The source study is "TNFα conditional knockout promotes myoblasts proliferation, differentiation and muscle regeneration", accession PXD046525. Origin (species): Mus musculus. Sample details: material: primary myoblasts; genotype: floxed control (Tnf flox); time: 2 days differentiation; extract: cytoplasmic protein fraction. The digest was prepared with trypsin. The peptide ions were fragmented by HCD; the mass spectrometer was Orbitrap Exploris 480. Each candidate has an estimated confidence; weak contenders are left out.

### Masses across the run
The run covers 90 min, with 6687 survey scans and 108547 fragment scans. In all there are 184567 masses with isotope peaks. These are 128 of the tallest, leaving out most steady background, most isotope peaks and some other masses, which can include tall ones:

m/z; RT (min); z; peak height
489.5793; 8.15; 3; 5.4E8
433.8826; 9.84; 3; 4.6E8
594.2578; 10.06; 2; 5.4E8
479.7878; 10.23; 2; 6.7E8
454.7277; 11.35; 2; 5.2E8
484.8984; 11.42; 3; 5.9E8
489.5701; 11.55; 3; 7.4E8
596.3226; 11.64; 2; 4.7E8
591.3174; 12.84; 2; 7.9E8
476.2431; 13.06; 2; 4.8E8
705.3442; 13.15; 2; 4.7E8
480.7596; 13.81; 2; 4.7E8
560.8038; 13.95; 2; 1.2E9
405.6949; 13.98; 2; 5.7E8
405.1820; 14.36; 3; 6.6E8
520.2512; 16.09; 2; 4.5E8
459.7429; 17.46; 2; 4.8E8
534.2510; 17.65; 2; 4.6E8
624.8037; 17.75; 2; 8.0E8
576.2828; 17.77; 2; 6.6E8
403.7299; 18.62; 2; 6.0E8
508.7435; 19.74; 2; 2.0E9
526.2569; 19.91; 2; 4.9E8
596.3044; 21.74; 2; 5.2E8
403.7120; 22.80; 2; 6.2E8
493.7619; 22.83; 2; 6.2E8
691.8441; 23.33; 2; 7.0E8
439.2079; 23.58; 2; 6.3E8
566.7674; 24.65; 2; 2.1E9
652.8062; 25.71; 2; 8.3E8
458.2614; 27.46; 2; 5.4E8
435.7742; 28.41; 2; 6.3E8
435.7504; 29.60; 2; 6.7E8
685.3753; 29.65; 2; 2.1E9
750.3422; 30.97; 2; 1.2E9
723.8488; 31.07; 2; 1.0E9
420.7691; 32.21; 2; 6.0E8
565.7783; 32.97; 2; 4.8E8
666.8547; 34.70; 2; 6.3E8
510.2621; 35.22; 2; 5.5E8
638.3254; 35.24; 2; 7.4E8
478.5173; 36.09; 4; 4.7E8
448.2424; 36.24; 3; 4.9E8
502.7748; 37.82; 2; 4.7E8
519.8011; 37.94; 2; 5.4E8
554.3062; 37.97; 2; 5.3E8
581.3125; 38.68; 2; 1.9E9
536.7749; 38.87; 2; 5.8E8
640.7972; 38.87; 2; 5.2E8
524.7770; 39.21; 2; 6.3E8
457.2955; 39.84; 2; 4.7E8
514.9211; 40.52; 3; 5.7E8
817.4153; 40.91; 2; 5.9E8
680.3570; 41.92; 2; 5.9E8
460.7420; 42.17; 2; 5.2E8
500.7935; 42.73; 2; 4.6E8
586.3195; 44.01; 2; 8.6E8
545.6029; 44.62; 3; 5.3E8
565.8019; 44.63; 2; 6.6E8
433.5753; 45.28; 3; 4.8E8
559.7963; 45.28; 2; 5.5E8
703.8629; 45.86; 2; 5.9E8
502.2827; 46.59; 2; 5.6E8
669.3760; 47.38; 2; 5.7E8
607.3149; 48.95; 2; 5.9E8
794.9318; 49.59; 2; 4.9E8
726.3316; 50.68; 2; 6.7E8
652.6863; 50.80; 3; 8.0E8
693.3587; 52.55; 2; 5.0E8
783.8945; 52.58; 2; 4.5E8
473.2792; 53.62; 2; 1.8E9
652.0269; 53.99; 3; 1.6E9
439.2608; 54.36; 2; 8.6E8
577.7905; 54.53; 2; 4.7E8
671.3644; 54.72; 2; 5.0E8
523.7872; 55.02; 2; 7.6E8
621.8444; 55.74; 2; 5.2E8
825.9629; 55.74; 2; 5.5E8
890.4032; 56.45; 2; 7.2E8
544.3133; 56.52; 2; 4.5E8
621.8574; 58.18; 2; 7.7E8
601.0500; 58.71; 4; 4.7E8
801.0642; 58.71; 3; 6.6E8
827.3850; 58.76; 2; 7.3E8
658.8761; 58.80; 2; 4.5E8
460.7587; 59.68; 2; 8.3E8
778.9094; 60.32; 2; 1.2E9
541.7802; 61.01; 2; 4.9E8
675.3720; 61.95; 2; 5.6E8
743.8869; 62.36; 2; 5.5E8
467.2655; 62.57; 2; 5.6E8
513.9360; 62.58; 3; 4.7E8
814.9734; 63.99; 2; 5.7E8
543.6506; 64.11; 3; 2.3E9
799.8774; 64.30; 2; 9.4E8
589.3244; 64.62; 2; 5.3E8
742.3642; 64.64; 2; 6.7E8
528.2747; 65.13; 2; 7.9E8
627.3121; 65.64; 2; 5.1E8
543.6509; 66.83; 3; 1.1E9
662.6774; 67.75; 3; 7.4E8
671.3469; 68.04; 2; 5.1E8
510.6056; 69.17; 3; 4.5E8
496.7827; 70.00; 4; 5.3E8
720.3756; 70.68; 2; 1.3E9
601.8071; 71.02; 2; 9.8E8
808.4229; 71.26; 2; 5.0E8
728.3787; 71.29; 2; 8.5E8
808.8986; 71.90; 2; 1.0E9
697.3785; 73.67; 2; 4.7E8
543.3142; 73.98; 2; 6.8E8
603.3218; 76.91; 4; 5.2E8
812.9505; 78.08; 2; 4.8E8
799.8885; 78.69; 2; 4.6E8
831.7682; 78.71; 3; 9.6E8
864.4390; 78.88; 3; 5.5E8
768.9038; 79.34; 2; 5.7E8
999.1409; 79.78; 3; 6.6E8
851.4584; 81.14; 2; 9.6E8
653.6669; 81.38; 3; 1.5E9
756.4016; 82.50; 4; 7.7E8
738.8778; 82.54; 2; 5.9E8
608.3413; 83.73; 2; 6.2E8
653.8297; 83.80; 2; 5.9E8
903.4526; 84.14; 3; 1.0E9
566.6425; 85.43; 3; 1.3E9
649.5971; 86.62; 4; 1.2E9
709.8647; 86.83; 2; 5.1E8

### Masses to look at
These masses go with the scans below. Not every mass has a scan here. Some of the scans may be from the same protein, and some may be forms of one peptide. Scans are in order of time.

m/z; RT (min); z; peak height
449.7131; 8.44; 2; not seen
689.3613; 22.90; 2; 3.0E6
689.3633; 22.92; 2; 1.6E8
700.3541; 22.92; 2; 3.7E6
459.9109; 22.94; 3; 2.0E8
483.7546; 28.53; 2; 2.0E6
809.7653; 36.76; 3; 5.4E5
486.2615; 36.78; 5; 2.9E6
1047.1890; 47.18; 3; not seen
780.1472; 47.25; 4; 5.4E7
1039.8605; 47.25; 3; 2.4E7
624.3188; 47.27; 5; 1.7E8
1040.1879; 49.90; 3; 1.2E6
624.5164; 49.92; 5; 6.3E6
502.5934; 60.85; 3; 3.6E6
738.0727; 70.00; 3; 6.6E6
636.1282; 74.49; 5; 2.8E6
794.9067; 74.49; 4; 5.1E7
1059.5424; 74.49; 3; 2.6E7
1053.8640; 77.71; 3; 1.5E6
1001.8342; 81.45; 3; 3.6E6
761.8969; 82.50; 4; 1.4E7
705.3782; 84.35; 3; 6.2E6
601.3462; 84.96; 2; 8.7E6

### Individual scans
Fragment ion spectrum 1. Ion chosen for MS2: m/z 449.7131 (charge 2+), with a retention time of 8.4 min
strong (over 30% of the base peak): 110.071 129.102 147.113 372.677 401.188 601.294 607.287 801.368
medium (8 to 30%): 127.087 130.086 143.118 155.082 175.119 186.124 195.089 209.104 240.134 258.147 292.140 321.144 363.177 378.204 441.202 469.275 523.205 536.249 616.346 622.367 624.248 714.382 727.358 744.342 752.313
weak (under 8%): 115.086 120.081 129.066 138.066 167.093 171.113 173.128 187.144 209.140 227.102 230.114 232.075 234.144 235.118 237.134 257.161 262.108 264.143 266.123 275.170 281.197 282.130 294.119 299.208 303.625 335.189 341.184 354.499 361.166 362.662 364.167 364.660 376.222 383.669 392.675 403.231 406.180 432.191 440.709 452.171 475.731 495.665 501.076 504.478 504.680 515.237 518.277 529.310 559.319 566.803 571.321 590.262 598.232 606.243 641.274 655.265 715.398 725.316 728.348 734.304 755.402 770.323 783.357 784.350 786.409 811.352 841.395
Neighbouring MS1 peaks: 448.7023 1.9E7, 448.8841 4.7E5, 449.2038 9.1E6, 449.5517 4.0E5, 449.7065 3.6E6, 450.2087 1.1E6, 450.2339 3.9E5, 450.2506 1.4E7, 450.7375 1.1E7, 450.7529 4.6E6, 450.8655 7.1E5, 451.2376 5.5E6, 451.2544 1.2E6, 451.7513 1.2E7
Top hit: PGHAC[Carbamidomethyl]TQK
Confidence in the match: confident
Marked peaks: 110.071 -> H immonium; 127.087 -> a2; 129.102 -> y1-H2O; 130.086 -> y1-NH3; 147.113 -> y1; 155.082 -> b2; 167.093 -> int GH-CO; 195.089 -> int GH; 209.104 -> int HA; 230.114 -> int TQ; 232.075 -> int AC[Carbamidomethyl]; 257.161 -> y2-H2O; 258.147 -> y2-NH3; 262.108 -> b5++; 264.143 -> a3; 266.123 -> int GHA; 275.170 -> y2; 292.140 -> b3; 303.625 -> b6-H2O++; 363.177 -> b4; 364.167 -> y6-NH3++; 372.677 -> y6++; 376.222 -> y3; 392.675 -> y7-NH3++; 401.188 -> y7++; 440.709 -> precursor-H2O++; 441.202 -> precursor-NH3++; 523.205 -> b5; 536.249 -> y4; 590.262 -> y5-NH3; 606.243 -> b6-H2O; 607.287 -> y5; 734.304 -> b7-H2O; 744.342 -> y6; 752.313 -> b7; 783.357 -> y7-H2O; 801.368 -> y7

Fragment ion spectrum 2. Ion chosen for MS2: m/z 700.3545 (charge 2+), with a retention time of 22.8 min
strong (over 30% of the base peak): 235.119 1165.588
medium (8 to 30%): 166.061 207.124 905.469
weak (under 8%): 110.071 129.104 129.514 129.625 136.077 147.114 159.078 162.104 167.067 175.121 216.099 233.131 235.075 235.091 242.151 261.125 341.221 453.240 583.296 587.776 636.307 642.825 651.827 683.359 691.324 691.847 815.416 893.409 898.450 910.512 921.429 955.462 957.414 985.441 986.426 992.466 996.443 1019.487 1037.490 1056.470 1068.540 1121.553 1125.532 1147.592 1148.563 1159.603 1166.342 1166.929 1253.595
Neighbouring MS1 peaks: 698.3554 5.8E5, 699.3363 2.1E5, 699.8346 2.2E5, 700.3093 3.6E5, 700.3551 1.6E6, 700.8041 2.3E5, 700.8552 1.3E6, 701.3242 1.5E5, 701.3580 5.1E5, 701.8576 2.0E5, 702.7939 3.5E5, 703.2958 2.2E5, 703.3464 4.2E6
Top hit: PHPYPALTPEQK and a sodium ion in place of a proton (+21.982 Da), position not fixed by the fragments
Confidence in the match: fairly confident
Marked peaks: 110.071 -> H immonium; 129.104 -> y1-H2O; 136.077 -> Y immonium; 147.114 -> y1; 207.124 -> a2; 233.131 -> int PY-CO; 235.119 -> b2; 261.125 -> int PY; 453.240 -> y8++; 583.296 -> y10++; 642.825 -> y11-H2O++; 651.827 -> y11++; 691.847 -> precursor-NH3++; 905.469 -> y8; 1068.540 -> y9; 1125.532 -> b10; 1148.563 -> y10-NH3; 1165.588 -> y10; 1253.595 -> b11

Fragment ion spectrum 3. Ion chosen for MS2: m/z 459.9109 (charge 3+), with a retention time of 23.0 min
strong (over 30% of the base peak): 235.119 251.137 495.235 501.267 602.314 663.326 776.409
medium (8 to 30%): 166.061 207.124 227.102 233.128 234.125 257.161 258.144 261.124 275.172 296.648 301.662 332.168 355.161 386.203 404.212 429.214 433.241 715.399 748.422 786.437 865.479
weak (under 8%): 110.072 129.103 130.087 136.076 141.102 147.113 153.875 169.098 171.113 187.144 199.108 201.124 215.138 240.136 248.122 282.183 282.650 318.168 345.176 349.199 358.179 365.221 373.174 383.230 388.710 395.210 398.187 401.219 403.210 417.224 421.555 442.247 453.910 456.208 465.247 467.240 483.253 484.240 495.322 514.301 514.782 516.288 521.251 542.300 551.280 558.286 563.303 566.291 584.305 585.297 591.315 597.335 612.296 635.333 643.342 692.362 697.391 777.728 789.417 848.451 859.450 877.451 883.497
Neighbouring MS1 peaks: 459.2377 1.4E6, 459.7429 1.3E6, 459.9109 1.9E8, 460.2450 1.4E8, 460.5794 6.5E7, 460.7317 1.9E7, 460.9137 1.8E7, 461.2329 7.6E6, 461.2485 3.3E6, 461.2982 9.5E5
Against scan 2, the neutral mass is about 21.98 Da lighter. Recurring here: scan 2's b2 and y1. Shifted by that mass, divided by the ion's charge: scan 2's y8 to 883.497, y8++ to 442.247.
Top hit: PHPYPALTPEQK
Confidence in the match: confident
Marked peaks: 110.072 -> H immonium; 129.103 -> y1-H2O; 130.087 -> y1-NH3; 136.076 -> Y immonium; 141.102 -> int PA-CO; 147.113 -> y1; 169.098 -> int PA; 171.113 -> int TP-CO; 187.144 -> int LT-CO; 199.108 -> int TP; 207.124 -> a2; 215.138 -> int LT; 227.102 -> int PE; 233.128 -> int PY-CO; 235.119 -> b2; 248.122 -> b4++; 251.137 -> y4++; 257.161 -> y2-H2O; 258.144 -> y2-NH3; 261.124 -> int PY; 275.172 -> y2; 282.183 -> int PAL; 296.648 -> b5++; 301.662 -> y5++; 349.199 -> y6-H2O++; 355.161 -> int PEQ; 358.179 -> int PYP; 383.230 -> int PALT; 386.203 -> y3-H2O; 388.710 -> b7++; 404.212 -> y3; 429.214 -> int PYPA; 433.241 -> y8-H2O++; 442.247 -> y8++; 453.910 -> precursor-H2O+++; 456.208 -> int TPEQ; 467.240 -> a4; 483.253 -> y4-H2O; 484.240 -> y4-NH3; 495.235 -> b4; 501.267 -> y4; 542.300 -> int PYPAL; 563.303 -> y10-H2O++; 584.305 -> y5-H2O; 602.314 -> y5; 635.333 -> a6; 643.342 -> int PYPALT; 663.326 -> b6; 697.391 -> y6-H2O; 715.399 -> y6; 776.409 -> b7; 786.437 -> y7; 859.450 -> b8-H2O; 865.479 -> y8-H2O; 877.451 -> b8; 883.497 -> y8

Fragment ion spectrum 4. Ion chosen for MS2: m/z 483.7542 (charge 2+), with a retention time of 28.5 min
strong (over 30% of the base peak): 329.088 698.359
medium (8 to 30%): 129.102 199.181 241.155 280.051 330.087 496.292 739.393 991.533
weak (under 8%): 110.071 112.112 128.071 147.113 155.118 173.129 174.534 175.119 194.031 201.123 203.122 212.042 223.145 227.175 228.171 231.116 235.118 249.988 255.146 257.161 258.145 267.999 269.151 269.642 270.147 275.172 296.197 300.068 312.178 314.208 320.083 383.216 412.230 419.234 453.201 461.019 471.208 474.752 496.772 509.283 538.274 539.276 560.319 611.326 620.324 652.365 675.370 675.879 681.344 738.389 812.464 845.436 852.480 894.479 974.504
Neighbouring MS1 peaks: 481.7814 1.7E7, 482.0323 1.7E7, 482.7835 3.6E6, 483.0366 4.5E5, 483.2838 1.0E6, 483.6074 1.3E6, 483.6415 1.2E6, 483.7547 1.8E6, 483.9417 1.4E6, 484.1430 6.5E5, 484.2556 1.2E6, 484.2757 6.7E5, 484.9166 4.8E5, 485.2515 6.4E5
Top hit: [Delta:H(2)C(2)]-ELSDIAHR
Confidence in the match: tentative
Marked peaks: 110.071 -> H immonium; 128.071 -> a1; 175.119 -> y1; 241.155 -> a2; 269.151 -> b2; 312.178 -> y2; 383.216 -> y3; 453.201 -> b4-H2O; 471.208 -> b4; 474.752 -> precursor-H2O++; 611.326 -> y5; 698.359 -> y6

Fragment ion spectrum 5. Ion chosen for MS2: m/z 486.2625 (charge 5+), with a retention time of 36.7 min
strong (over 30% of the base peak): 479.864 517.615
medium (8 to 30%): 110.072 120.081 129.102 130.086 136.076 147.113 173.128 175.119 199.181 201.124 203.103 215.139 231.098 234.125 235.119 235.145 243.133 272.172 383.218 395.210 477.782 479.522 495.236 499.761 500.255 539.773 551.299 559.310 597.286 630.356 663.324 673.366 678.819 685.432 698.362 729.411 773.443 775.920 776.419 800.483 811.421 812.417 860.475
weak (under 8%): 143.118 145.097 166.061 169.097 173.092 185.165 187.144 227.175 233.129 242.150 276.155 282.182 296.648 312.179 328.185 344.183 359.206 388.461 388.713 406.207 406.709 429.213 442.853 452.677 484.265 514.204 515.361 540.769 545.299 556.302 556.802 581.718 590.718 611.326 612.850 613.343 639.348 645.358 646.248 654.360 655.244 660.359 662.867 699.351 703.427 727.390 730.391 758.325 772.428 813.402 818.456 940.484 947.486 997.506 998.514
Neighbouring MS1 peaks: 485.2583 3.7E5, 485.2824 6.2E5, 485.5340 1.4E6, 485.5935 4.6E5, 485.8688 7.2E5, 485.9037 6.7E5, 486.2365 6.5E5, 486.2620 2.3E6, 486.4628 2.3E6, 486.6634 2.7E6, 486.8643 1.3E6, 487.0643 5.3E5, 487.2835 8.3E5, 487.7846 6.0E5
Relative to scan 3, this peptide measures about 1049.57 Da heavier. Recurring here: scan 3's b2, b4, b5++, b6, b7 and b7++. Moved by the same mass, divided by the ion's charge: that scan's y4++ to 775.920 (y13++ here).
Top hit: PHPYPALTPEQKKELSDIAHR
Confidence in the match: confident
Marked peaks: 110.072 -> H immonium; 136.076 -> Y immonium; 175.119 -> y1; 235.119 -> b2; 282.182 -> int PAL; 296.648 -> b5++; 312.179 -> y2; 383.218 -> y3; 388.713 -> b7++; 429.213 -> int PYPA; 495.236 -> b4; 517.615 -> y13+++; 551.299 -> y14+++; 611.326 -> y5; 654.360 -> y11-NH3++; 662.867 -> y11++; 663.324 -> b6; 698.362 -> y6; 727.390 -> y12++; 775.920 -> y13++; 776.419 -> b7; 940.484 -> y8

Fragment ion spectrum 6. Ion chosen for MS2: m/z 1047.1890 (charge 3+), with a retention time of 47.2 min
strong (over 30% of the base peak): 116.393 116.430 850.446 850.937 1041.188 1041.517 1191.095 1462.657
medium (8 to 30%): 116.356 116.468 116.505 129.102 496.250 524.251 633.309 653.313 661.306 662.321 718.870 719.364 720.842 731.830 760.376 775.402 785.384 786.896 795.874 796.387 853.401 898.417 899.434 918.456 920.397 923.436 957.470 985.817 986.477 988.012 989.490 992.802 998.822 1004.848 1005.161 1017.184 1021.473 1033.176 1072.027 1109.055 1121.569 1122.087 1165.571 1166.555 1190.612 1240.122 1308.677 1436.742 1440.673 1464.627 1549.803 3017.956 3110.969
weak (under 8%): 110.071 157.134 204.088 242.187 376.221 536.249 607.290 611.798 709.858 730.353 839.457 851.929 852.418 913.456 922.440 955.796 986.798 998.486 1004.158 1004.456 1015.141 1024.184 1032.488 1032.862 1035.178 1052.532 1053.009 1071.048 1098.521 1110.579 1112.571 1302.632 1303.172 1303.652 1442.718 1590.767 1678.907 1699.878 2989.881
Top hit: no confident match

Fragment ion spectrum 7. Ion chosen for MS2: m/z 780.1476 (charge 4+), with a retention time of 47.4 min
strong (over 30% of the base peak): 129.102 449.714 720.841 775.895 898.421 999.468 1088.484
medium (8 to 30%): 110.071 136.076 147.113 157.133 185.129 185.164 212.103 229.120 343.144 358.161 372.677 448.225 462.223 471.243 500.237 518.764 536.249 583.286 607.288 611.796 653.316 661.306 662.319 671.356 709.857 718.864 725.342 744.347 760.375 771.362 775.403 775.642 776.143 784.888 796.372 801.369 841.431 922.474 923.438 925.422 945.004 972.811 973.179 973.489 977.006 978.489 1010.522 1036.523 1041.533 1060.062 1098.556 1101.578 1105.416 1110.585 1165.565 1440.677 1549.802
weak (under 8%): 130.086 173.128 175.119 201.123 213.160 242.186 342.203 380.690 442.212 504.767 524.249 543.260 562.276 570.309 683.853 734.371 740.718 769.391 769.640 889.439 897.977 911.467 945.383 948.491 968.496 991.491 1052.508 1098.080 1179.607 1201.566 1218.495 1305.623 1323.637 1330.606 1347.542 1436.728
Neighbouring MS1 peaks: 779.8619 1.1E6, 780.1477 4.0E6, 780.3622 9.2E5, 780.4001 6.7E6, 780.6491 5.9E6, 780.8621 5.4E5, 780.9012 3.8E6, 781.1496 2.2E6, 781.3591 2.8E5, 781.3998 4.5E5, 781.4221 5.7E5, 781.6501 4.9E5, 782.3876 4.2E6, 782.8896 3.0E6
Against scan 1, the neutral mass is about 2219.15 Da heavier. Recurring here: scan 1's y1, y4, y5, y6, y6++ and y7.
Top hit: ALSDHHVYLEGTLLKPNMVTPGHAC[Carbamidomethyl]TQK
Confidence in the match: confident
Marked peaks: 110.071 -> H immonium; 129.102 -> y1-H2O; 130.086 -> y1-NH3; 136.076 -> Y immonium; 147.113 -> y1; 157.133 -> a2; 173.128 -> int LS-CO; 185.129 -> b2; 201.123 -> int LS; 212.103 -> int PN; 242.186 -> int LK; 343.144 -> int PNM; 372.677 -> y6++; 380.690 -> b7++; 442.212 -> int PNMV; 449.714 -> y8++; 462.223 -> b8++; 471.243 -> int KPNM; 500.237 -> y9++; 518.764 -> b9++; 524.249 -> b5; 536.249 -> y4; 543.260 -> int PNMVT; 583.286 -> b10++; 607.288 -> y5; 611.796 -> b11++; 653.316 -> b12-H2O++; 661.306 -> b6; 662.319 -> b12++; 709.857 -> b13-H2O++; 718.864 -> b13++; 720.841 -> y13++; 740.718 -> b20+++; 744.347 -> y6; 760.375 -> b7; 775.403 -> b14++; 775.642 -> precursor-H2O++++; 775.895 -> precursor-NH3++++; 776.143 -> precursor-NH3++++ isotope; 784.888 -> y14++; 801.369 -> y7; 841.431 -> y15++; 897.977 -> y16++; 898.421 -> y8; 923.438 -> b8; 945.004 -> b17++; 948.491 -> y17++; 968.496 -> y18-NH3++; 977.006 -> y18++; 978.489 -> y26+++; 999.468 -> y9; 1010.522 -> b18++; 1036.523 -> b9; 1041.533 -> y19++; 1060.062 -> b19++; 1098.080 -> y20++; 1101.578 -> b20-H2O++; 1110.585 -> b20++; 1165.565 -> b10; 1179.607 -> y21++; 1305.623 -> b12-H2O; 1323.637 -> b12; 1436.728 -> b13; 1440.677 -> y13; 1549.802 -> b14

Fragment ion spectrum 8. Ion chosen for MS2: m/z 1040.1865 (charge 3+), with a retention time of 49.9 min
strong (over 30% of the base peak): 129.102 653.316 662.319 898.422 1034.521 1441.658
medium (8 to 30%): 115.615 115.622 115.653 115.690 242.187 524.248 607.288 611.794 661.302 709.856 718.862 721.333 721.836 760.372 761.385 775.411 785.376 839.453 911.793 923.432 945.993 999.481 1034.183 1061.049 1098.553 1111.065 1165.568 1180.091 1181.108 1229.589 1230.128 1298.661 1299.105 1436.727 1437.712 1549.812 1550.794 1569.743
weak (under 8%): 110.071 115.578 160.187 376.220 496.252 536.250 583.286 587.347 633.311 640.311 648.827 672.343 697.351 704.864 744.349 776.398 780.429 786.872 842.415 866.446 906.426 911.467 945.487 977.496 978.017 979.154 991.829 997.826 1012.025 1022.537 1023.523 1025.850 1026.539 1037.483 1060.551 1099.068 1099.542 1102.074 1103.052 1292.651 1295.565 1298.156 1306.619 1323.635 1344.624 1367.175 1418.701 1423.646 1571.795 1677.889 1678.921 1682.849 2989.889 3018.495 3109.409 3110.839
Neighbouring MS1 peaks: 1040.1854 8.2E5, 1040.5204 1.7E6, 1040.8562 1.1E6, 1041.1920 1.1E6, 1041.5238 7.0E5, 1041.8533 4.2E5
Against scan 7, the neutral mass is about 0.98 Da heavier. Shared peaks include that scan's b13++, b14, b14++, y4, y5, y6, y8 and y9. Moved by the same mass, divided by the ion's charge: that scan's b17++ to 945.487, b19++ to 1060.551, b20++ to 1111.065, y13 to 1441.658, y13++ to 721.333.
Top hit: ALSDHHVYLEGTLLKPN[Deamidated]MVTPGHAC[Carbamidomethyl]TQK
Confidence in the match: confident
Marked peaks: 110.071 -> H immonium; 129.102 -> y1-H2O; 242.187 -> int LK; 376.220 -> y3; 496.252 -> a5; 524.248 -> b5; 536.250 -> y4; 583.286 -> b10++; 607.288 -> y5; 611.794 -> b11++; 633.311 -> a6; 653.316 -> b12-H2O++; 661.302 -> b6; 662.319 -> b12++; 709.856 -> b13-H2O++; 718.862 -> b13++; 721.333 -> y13++; 721.836 -> y13++ isotope; 744.349 -> y6; 760.372 -> b7; 775.411 -> b14++; 785.376 -> y14++; 839.453 -> b15++; 898.422 -> y8; 923.432 -> b8; 945.487 -> b17++; 945.993 -> b17++ isotope; 977.496 -> y18++; 999.481 -> y9; 1034.183 -> precursor-H2O+++; 1034.521 -> precursor-NH3+++; 1060.551 -> b19++; 1061.049 -> b19++ isotope; 1098.553 -> y10; 1102.074 -> b20-H2O++; 1111.065 -> b20++; 1165.568 -> b10; 1180.091 -> y21++; 1229.589 -> y11; 1298.156 -> y23++; 1298.661 -> y23++ isotope; 1323.635 -> b12; 1344.624 -> y12; 1418.701 -> b13-H2O; 1423.646 -> y13-H2O; 1436.727 -> b13; 1441.658 -> y13; 1549.812 -> b14; 1569.743 -> y14; 1677.889 -> b15; 1682.849 -> y15

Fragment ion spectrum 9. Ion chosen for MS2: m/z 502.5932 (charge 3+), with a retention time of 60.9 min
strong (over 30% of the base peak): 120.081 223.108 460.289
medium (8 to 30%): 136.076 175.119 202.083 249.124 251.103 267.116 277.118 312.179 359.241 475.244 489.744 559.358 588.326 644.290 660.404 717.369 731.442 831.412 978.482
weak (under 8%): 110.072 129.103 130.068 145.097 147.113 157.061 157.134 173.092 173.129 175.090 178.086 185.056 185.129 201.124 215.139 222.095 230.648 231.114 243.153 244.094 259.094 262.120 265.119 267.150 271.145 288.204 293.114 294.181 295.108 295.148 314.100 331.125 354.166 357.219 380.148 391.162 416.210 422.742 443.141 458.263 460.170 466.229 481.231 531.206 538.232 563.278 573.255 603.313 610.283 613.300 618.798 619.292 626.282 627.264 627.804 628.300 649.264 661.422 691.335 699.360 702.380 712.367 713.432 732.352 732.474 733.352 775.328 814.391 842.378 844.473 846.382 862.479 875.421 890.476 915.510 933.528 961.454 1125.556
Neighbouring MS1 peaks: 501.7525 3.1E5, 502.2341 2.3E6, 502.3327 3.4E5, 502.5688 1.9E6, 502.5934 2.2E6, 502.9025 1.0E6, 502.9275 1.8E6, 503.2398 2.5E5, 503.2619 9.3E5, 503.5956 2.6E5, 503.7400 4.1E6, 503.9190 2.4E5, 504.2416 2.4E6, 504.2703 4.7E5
Top hit: SNEEIAMATVTALR
Confidence in the match: confident
Marked peaks: 175.119 -> y1; 185.056 -> b2-NH3; 202.083 -> b2; 230.648 -> y4++; 288.204 -> y2; 314.100 -> b3-NH3; 331.125 -> b3; 357.219 -> y7-H2O++; 359.241 -> y3; 422.742 -> y8-H2O++; 443.141 -> b4-NH3; 458.263 -> y9-H2O++; 460.170 -> b4; 460.289 -> y4; 559.358 -> y5; 573.255 -> b5; 588.326 -> y11++; 626.282 -> b6-H2O; 627.264 -> b6-NH3; 644.290 -> b6; 660.404 -> y6; 713.432 -> y7-H2O; 731.442 -> y7; 775.328 -> b7; 844.473 -> y8-H2O; 862.479 -> y8; 915.510 -> y9-H2O; 933.528 -> y9

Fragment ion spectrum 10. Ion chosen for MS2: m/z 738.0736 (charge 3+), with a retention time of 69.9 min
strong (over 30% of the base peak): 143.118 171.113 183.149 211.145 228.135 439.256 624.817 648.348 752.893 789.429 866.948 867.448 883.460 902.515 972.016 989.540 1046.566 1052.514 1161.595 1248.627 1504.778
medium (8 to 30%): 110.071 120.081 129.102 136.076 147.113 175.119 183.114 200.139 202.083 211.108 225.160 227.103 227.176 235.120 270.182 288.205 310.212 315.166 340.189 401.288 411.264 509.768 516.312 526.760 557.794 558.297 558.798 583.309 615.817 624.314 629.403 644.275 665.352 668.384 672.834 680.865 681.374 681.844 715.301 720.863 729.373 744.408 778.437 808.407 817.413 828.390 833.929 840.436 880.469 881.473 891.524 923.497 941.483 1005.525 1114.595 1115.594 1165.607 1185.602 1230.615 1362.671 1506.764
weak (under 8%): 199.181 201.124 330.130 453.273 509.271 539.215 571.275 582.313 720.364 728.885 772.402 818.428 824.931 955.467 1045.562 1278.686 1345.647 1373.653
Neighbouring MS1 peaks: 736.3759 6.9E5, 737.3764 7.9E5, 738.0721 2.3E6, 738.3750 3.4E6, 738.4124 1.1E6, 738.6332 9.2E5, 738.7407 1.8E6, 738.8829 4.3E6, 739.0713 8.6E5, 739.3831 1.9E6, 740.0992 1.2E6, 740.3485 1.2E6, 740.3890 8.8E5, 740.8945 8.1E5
Top hit: GIVPIVEPEILPDGDHDLKR
Confidence in the match: confident
Marked peaks: 110.071 -> H immonium; 143.118 -> a2; 171.113 -> b2; 175.119 -> y1; 200.139 -> y3-NH3++; 270.182 -> b3; 310.212 -> int IVP; 340.189 -> int PEI; 439.256 -> int PIVE; 453.273 -> int PEIL; 526.760 -> y9++; 583.309 -> y10++; 648.348 -> y17+++; 665.352 -> int PIVEPE; 668.384 -> y5; 681.374 -> y18+++; 752.893 -> y13++; 808.407 -> y14-H2O++; 817.413 -> y14++; 840.436 -> y7; 866.948 -> y15++; 867.448 -> y15++ isotope; 923.497 -> y16++; 955.467 -> y8; 972.016 -> y17++; 1052.514 -> y9; 1165.607 -> y10; 1278.686 -> y11; 1504.778 -> y13

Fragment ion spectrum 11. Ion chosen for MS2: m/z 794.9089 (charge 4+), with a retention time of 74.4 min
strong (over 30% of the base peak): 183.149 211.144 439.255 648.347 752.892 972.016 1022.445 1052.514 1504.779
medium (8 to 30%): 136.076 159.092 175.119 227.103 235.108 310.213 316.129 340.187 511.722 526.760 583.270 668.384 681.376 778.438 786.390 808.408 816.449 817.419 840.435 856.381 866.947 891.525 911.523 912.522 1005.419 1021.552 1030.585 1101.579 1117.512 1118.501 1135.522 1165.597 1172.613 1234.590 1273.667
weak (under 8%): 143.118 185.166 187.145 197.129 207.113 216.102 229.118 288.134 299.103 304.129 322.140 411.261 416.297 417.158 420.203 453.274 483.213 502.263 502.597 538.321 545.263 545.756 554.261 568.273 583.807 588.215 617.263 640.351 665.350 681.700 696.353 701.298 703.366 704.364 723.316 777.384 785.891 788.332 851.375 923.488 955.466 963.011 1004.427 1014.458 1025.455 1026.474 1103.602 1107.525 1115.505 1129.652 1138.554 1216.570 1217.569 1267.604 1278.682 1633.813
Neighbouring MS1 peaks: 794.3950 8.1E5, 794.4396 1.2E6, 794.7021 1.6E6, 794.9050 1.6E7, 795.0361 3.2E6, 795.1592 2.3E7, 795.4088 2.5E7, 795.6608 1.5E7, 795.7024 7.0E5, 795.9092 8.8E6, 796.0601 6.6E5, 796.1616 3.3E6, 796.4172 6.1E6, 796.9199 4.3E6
Compared with scan 10, the neutral mass is about 964.41 Da heavier. Recurring here: scan 10's y11, y13, y13++, y14++, y15++, y16++, y17++ and y17+++. Moved by the same mass: that scan's b2 to 1135.522 (b10 here), b3 to 1234.590 (b11 here).
Top hit: YASIC[Carbamidomethyl]QQNGIVPIVEPEILPDGDHDLKR
Confidence in the match: confident
Marked peaks: 136.076 -> Y immonium; 175.119 -> y1; 183.149 -> int PI-CO; 197.129 -> int VP; 207.113 -> a2; 211.144 -> int PI; 227.103 -> int EP; 229.118 -> int VE; 235.108 -> b2; 304.129 -> b3-H2O; 310.213 -> int IVP; 322.140 -> b3; 340.187 -> int PEI; 416.297 -> y3; 417.158 -> int C[Carbamidomethyl]QQ; 439.255 -> int PIVE; 453.274 -> int PEIL; 502.263 -> y13+++; 502.597 -> y13+++ isotope; 526.760 -> y9++; 648.347 -> y17+++; 665.350 -> int PIVEPE; 668.384 -> y5; 704.364 -> y12++; 723.316 -> b6; 752.892 -> y13++; 808.408 -> y14-H2O++; 817.419 -> y14++; 840.435 -> y7; 851.375 -> b7; 866.947 -> y15++; 923.488 -> y16++; 955.466 -> y8; 963.011 -> y17-H2O++; 972.016 -> y17++; 1004.427 -> b9-H2O; 1005.419 -> b9-NH3; 1021.552 -> y18++; 1022.445 -> b9; 1052.514 -> y9; 1107.525 -> a10; 1117.512 -> b10-H2O; 1118.501 -> b10-NH3; 1135.522 -> b10; 1165.597 -> y10; 1216.570 -> b11-H2O; 1217.569 -> b11-NH3; 1234.590 -> b11; 1278.682 -> y11; 1504.779 -> y13; 1633.813 -> y14

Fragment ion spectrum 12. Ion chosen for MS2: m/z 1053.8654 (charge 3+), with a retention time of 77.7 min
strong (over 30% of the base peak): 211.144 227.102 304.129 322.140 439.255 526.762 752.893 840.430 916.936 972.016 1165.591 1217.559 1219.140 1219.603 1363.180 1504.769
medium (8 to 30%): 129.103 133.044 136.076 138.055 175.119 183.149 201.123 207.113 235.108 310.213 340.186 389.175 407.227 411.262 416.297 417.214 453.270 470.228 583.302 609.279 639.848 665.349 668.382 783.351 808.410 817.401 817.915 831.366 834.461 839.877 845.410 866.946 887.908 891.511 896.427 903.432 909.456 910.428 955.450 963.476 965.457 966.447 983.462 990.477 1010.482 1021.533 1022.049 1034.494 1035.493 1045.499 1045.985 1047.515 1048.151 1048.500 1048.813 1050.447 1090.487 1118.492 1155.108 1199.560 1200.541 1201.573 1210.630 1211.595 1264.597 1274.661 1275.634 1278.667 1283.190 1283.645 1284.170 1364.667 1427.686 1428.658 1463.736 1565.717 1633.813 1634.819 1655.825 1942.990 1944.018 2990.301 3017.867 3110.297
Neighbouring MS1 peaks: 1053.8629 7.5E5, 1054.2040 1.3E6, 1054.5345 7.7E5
Compared with scan 11, the neutral mass is about 17.03 Da lighter. Recurring here: that scan's y11, y13, y13++, y14, y14++, y15++, y17++ and y18++. Shifted by that mass: that scan's b10 to 1118.492, b11 to 1217.559.
Top hit: YASIC[Carbamidomethyl]QQN[Ammonia-loss]GIVPIVEPEILPDGDHDLKR
Confidence in the match: leaning
Marked peaks: 133.044 -> C(cam) immonium; 136.076 -> Y immonium; 175.119 -> y1; 183.149 -> int PI-CO; 201.123 -> int SI; 207.113 -> a2; 211.144 -> int PI; 227.102 -> int EP; 235.108 -> b2; 304.129 -> b3-H2O; 310.213 -> int IVP; 322.140 -> b3; 340.186 -> int PEI; 416.297 -> y3; 417.214 -> b4-H2O; 439.255 -> int PIVE; 453.270 -> int PEIL; 526.762 -> y9++; 583.302 -> y10++; 639.848 -> y11++; 665.349 -> int PIVEPE; 668.382 -> y5; 752.893 -> y13++; 808.410 -> y14-H2O++; 817.401 -> y14++; 840.430 -> y7; 866.946 -> y15++; 955.450 -> y8; 972.016 -> y17++; 1021.533 -> y18++; 1034.494 -> y9-H2O; 1035.493 -> y9-NH3; 1118.492 -> b10; 1155.108 -> y21++; 1165.591 -> y10; 1199.560 -> b11-H2O; 1200.541 -> b11-NH3; 1210.630 -> y22-NH3++; 1217.559 -> b11; 1219.140 -> y22++; 1274.661 -> y23-NH3++; 1278.667 -> y11; 1363.180 -> y24++; 1427.686 -> b13; 1504.769 -> y13; 1633.813 -> y14; 1634.819 -> y14 isotope; 1655.825 -> b15; 1942.990 -> y17

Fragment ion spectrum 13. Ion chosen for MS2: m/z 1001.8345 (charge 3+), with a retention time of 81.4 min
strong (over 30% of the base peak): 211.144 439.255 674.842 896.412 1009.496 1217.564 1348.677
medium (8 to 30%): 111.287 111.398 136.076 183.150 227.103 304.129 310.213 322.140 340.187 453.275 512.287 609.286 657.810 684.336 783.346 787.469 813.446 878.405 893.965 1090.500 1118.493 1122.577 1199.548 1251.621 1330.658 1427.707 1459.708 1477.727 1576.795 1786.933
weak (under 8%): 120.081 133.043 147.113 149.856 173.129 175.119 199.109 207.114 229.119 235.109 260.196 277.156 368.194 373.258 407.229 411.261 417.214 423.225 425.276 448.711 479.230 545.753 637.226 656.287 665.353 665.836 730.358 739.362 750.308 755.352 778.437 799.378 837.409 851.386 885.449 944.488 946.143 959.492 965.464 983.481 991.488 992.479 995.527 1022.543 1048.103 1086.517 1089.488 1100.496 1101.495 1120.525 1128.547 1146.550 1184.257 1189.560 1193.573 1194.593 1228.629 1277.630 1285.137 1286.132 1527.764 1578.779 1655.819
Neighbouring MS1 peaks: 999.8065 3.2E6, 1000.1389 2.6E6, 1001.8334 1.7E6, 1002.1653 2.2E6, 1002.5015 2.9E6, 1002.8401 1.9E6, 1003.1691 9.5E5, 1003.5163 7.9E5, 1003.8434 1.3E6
Relative to scan 11, the neutral mass is about 173.12 Da lighter. Recurring here: that scan's b2, b3 and b7.
Top hit: YASIC[Carbamidomethyl]QQN[Ammonia-loss]GIVPIVEPEILPDGDHDLK
Confidence in the match: leaning
Marked peaks: 133.043 -> C(cam) immonium; 136.076 -> Y immonium; 147.113 -> y1; 183.150 -> int PI-CO; 199.109 -> int EP-CO; 207.114 -> a2; 211.144 -> int PI; 227.103 -> int EP; 229.119 -> int VE; 235.109 -> b2; 260.196 -> y2; 304.129 -> b3-H2O; 310.213 -> int IVP; 322.140 -> b3; 340.187 -> int PEI; 417.214 -> b4-H2O; 439.255 -> int PIVE; 448.711 -> y8++; 453.275 -> int PEIL; 512.287 -> y4; 637.226 -> int PDGDHD; 665.353 -> int PIVEPE; 665.836 -> y12-H2O++; 674.842 -> y12++; 684.336 -> y6; 730.358 -> y13-H2O++; 739.362 -> y13++; 851.386 -> b7; 878.405 -> y8-H2O; 885.449 -> y16-NH3++; 893.965 -> y16++; 896.412 -> y8; 991.488 -> y9-H2O; 992.479 -> y9-NH3; 1009.496 -> y9; 1090.500 -> a10; 1100.496 -> b10-H2O; 1101.495 -> b10-H2O isotope; 1118.493 -> b10; 1122.577 -> y10; 1199.548 -> b11-H2O; 1217.564 -> b11; 1251.621 -> y11; 1285.137 -> y23++; 1330.658 -> y12-H2O; 1348.677 -> y12; 1427.707 -> b13; 1459.708 -> y13-H2O; 1477.727 -> y13; 1576.795 -> y14; 1655.819 -> b15; 1786.933 -> y16

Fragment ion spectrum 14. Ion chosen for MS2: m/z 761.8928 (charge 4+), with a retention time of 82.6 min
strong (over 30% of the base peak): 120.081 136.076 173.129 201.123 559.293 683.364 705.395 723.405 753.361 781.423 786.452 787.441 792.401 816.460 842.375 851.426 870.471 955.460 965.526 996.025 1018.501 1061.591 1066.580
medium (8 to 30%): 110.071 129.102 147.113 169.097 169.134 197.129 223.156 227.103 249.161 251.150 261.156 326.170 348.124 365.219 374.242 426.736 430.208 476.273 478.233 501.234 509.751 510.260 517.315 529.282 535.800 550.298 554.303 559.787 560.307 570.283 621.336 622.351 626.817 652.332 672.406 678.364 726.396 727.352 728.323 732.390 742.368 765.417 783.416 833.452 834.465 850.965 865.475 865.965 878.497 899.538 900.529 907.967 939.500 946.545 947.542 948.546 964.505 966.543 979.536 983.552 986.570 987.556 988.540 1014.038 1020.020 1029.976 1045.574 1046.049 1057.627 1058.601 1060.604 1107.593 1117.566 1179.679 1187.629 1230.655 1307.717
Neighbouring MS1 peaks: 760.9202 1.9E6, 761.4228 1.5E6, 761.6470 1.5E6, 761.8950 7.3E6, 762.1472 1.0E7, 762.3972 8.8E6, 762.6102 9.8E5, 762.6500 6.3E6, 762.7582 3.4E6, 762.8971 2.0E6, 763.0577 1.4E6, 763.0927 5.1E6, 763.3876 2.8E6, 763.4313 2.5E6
Top hit: TVPPAVTGVTFLSGGQSEEEASIN[Deamidated]LNAINK
Confidence in the match: tentative
Other possibilities: TVPPAVTGVTFLSGGQSEEEASINLN[Deamidated]AINK (doubtful)
The site of the modification is ambiguous.
Marked peaks, assuming the first: 120.081 -> F immonium; 129.102 -> y1-H2O; 147.113 -> y1; 173.129 -> a2; 201.123 -> b2; 261.156 -> y2; 374.242 -> y3; 672.406 -> y6; 705.395 -> b8-H2O; 723.405 -> b8; 787.441 -> y7; 900.529 -> y8; 987.556 -> y9; 1058.601 -> y10; 1187.629 -> y11

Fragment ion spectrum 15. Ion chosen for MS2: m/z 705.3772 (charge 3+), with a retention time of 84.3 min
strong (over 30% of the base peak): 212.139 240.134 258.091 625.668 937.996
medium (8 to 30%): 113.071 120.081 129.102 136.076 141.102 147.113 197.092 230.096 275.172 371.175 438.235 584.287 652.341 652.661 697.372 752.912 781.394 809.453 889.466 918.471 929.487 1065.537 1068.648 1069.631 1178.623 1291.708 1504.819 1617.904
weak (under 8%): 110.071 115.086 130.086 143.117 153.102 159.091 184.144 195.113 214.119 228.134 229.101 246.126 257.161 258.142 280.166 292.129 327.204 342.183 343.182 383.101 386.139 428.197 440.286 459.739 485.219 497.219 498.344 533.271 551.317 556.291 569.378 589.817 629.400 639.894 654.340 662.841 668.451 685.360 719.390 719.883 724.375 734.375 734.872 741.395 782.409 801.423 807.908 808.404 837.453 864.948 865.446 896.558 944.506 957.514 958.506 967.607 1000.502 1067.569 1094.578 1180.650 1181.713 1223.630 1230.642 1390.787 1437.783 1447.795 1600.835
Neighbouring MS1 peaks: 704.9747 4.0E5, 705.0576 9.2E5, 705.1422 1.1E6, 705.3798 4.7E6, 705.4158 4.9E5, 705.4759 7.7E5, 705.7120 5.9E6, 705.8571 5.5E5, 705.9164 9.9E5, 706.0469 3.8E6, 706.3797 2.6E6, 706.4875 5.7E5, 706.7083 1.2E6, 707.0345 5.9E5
Top hit: [Delta:H(2)C(2)]-VNPC[Carbamidomethyl]IGGVILFHETLYQK
Confidence in the match: leaning
Marked peaks: 110.071 -> H immonium; 120.081 -> F immonium; 129.102 -> y1-H2O; 130.086 -> y1-NH3; 136.076 -> Y immonium; 147.113 -> y1; 212.139 -> a2; 214.119 -> int GGV; 228.134 -> int IGG; 230.096 -> int PC[Carbamidomethyl]-CO; 240.134 -> b2; 257.161 -> y2-H2O; 258.091 -> int PC[Carbamidomethyl]; 258.142 -> y2-NH3; 275.172 -> y2; 292.129 -> int YQ; 327.204 -> int IGGV; 371.175 -> int PC[Carbamidomethyl]I; 428.197 -> int PC[Carbamidomethyl]IG; 438.235 -> y3; 459.739 -> y7++; 485.219 -> int NPC[Carbamidomethyl]I; 497.219 -> b4; 533.271 -> y8++; 551.317 -> y4; 584.287 -> int PC[Carbamidomethyl]IGGV; 589.817 -> y9++; 625.668 -> y16+++; 752.912 -> y13++; 782.409 -> b14++; 809.453 -> y14++; 889.466 -> y15++; 918.471 -> y7; 929.487 -> y16-NH3++; 937.996 -> y16++; 1065.537 -> y8; 1178.623 -> y9; 1291.708 -> y10; 1390.787 -> y11; 1447.795 -> y12; 1504.819 -> y13; 1617.904 -> y14

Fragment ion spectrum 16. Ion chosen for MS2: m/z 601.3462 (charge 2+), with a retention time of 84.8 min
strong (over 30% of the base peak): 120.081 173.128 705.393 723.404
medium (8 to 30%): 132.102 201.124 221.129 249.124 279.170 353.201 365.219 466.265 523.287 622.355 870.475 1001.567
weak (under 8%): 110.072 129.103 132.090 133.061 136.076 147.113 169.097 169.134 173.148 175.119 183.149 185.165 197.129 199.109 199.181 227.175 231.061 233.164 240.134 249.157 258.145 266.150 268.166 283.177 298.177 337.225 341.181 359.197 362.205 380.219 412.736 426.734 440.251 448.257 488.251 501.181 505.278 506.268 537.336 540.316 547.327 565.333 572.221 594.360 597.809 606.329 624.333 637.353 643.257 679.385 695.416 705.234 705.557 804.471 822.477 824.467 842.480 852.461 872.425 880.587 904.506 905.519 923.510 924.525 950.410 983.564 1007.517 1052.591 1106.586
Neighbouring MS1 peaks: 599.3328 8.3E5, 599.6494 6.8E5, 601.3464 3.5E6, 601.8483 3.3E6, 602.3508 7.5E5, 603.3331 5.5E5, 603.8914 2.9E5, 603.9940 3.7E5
Top hit: TVPPAVTGVTFL
Confidence in the match: confident
Marked peaks: 120.081 -> F immonium; 132.102 -> y1; 169.097 -> int PA; 169.134 -> int VP-CO; 173.128 -> a2; 197.129 -> int VP; 201.124 -> b2; 221.129 -> int TF-CO; 240.134 -> int VTG-H2O; 249.124 -> int TF; 258.145 -> int VTG; 266.150 -> int PPA; 268.166 -> int PAV; 279.170 -> y2; 298.177 -> b3; 362.205 -> y3-H2O; 365.219 -> int VPPA; 380.219 -> y3; 448.257 -> b5-H2O; 466.265 -> b5; 523.287 -> int PPAVTG; 537.336 -> a6; 547.327 -> b6-H2O; 565.333 -> b6; 637.353 -> y6; 705.393 -> b8-H2O; 723.404 -> b8; 822.477 -> b9; 904.506 -> y9; 983.564 -> y10-H2O; 1001.567 -> y10

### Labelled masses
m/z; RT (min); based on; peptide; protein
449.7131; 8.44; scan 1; PGHAC[Carbamidomethyl]TQK; Aldoa
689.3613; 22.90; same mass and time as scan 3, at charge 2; PHPYPALTPEQK; Aldoa
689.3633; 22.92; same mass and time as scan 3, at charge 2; PHPYPALTPEQK; Aldoa
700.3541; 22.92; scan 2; PHPYPALTPEQK with a sodium ion in place of a proton (+21.982 Da); the site is not settled; Aldoa
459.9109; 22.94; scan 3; PHPYPALTPEQK; Aldoa
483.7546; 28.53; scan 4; [Delta:H(2)C(2)]-ELSDIAHR (only a guess); Aldoa, if the peptide is right
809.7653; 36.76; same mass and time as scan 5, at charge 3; PHPYPALTPEQKKELSDIAHR; Aldoa
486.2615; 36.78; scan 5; PHPYPALTPEQKKELSDIAHR; Aldoa
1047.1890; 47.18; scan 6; not assigned; -
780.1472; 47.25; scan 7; ALSDHHVYLEGTLLKPNMVTPGHAC[Carbamidomethyl]TQK; Aldoa
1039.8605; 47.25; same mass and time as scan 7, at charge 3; ALSDHHVYLEGTLLKPNMVTPGHAC[Carbamidomethyl]TQK; Aldoa
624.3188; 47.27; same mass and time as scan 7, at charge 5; ALSDHHVYLEGTLLKPNMVTPGHAC[Carbamidomethyl]TQK; Aldoa
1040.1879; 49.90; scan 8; ALSDHHVYLEGTLLKPN[Deamidated]MVTPGHAC[Carbamidomethyl]TQK; Aldoa
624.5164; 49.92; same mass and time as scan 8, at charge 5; ALSDHHVYLEGTLLKPN[Deamidated]MVTPGHAC[Carbamidomethyl]TQK; Aldoa
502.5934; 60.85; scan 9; SNEEIAMATVTALR; Aldoa
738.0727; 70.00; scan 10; GIVPIVEPEILPDGDHDLKR; Aldoa (or a close relative)
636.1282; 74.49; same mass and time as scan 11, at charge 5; YASIC[Carbamidomethyl]QQNGIVPIVEPEILPDGDHDLKR; Aldoa (or a close relative)
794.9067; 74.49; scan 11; YASIC[Carbamidomethyl]QQNGIVPIVEPEILPDGDHDLKR; Aldoa (or a close relative)
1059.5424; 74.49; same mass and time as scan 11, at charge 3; YASIC[Carbamidomethyl]QQNGIVPIVEPEILPDGDHDLKR; Aldoa (or a close relative)
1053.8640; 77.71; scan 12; YASIC[Carbamidomethyl]QQN[Ammonia-loss]GIVPIVEPEILPDGDHDLKR (uncertain); Aldoa (or a close relative), if the peptide is right
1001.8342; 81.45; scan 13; YASIC[Carbamidomethyl]QQN[Ammonia-loss]GIVPIVEPEILPDGDHDLK (uncertain); Aldoa (or a close relative), if the peptide is right
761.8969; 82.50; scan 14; TVPPAVTGVTFLSGGQSEEEASIN[Deamidated]LNAINK (site uncertain); Aldoa
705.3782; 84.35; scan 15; [Delta:H(2)C(2)]-VNPC[Carbamidomethyl]IGGVILFHETLYQK (uncertain); Aldoa, if the peptide is right
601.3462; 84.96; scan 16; TVPPAVTGVTFL; Aldoa

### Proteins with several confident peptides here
- Scans 1, 2, 3, 5, 7, 8, 9, 10, 11, 14 and 16: 9 peptides of Fructose-bisphosphate aldolase A (Aldoa, P05064). These scans cover residues 2-22, 174-201, 216-243, 245-258 and 260-289 of its 364 residues. 2 of the peptides could also come from a close relative. Scans 4, 12, 13 and 15 may belong here too.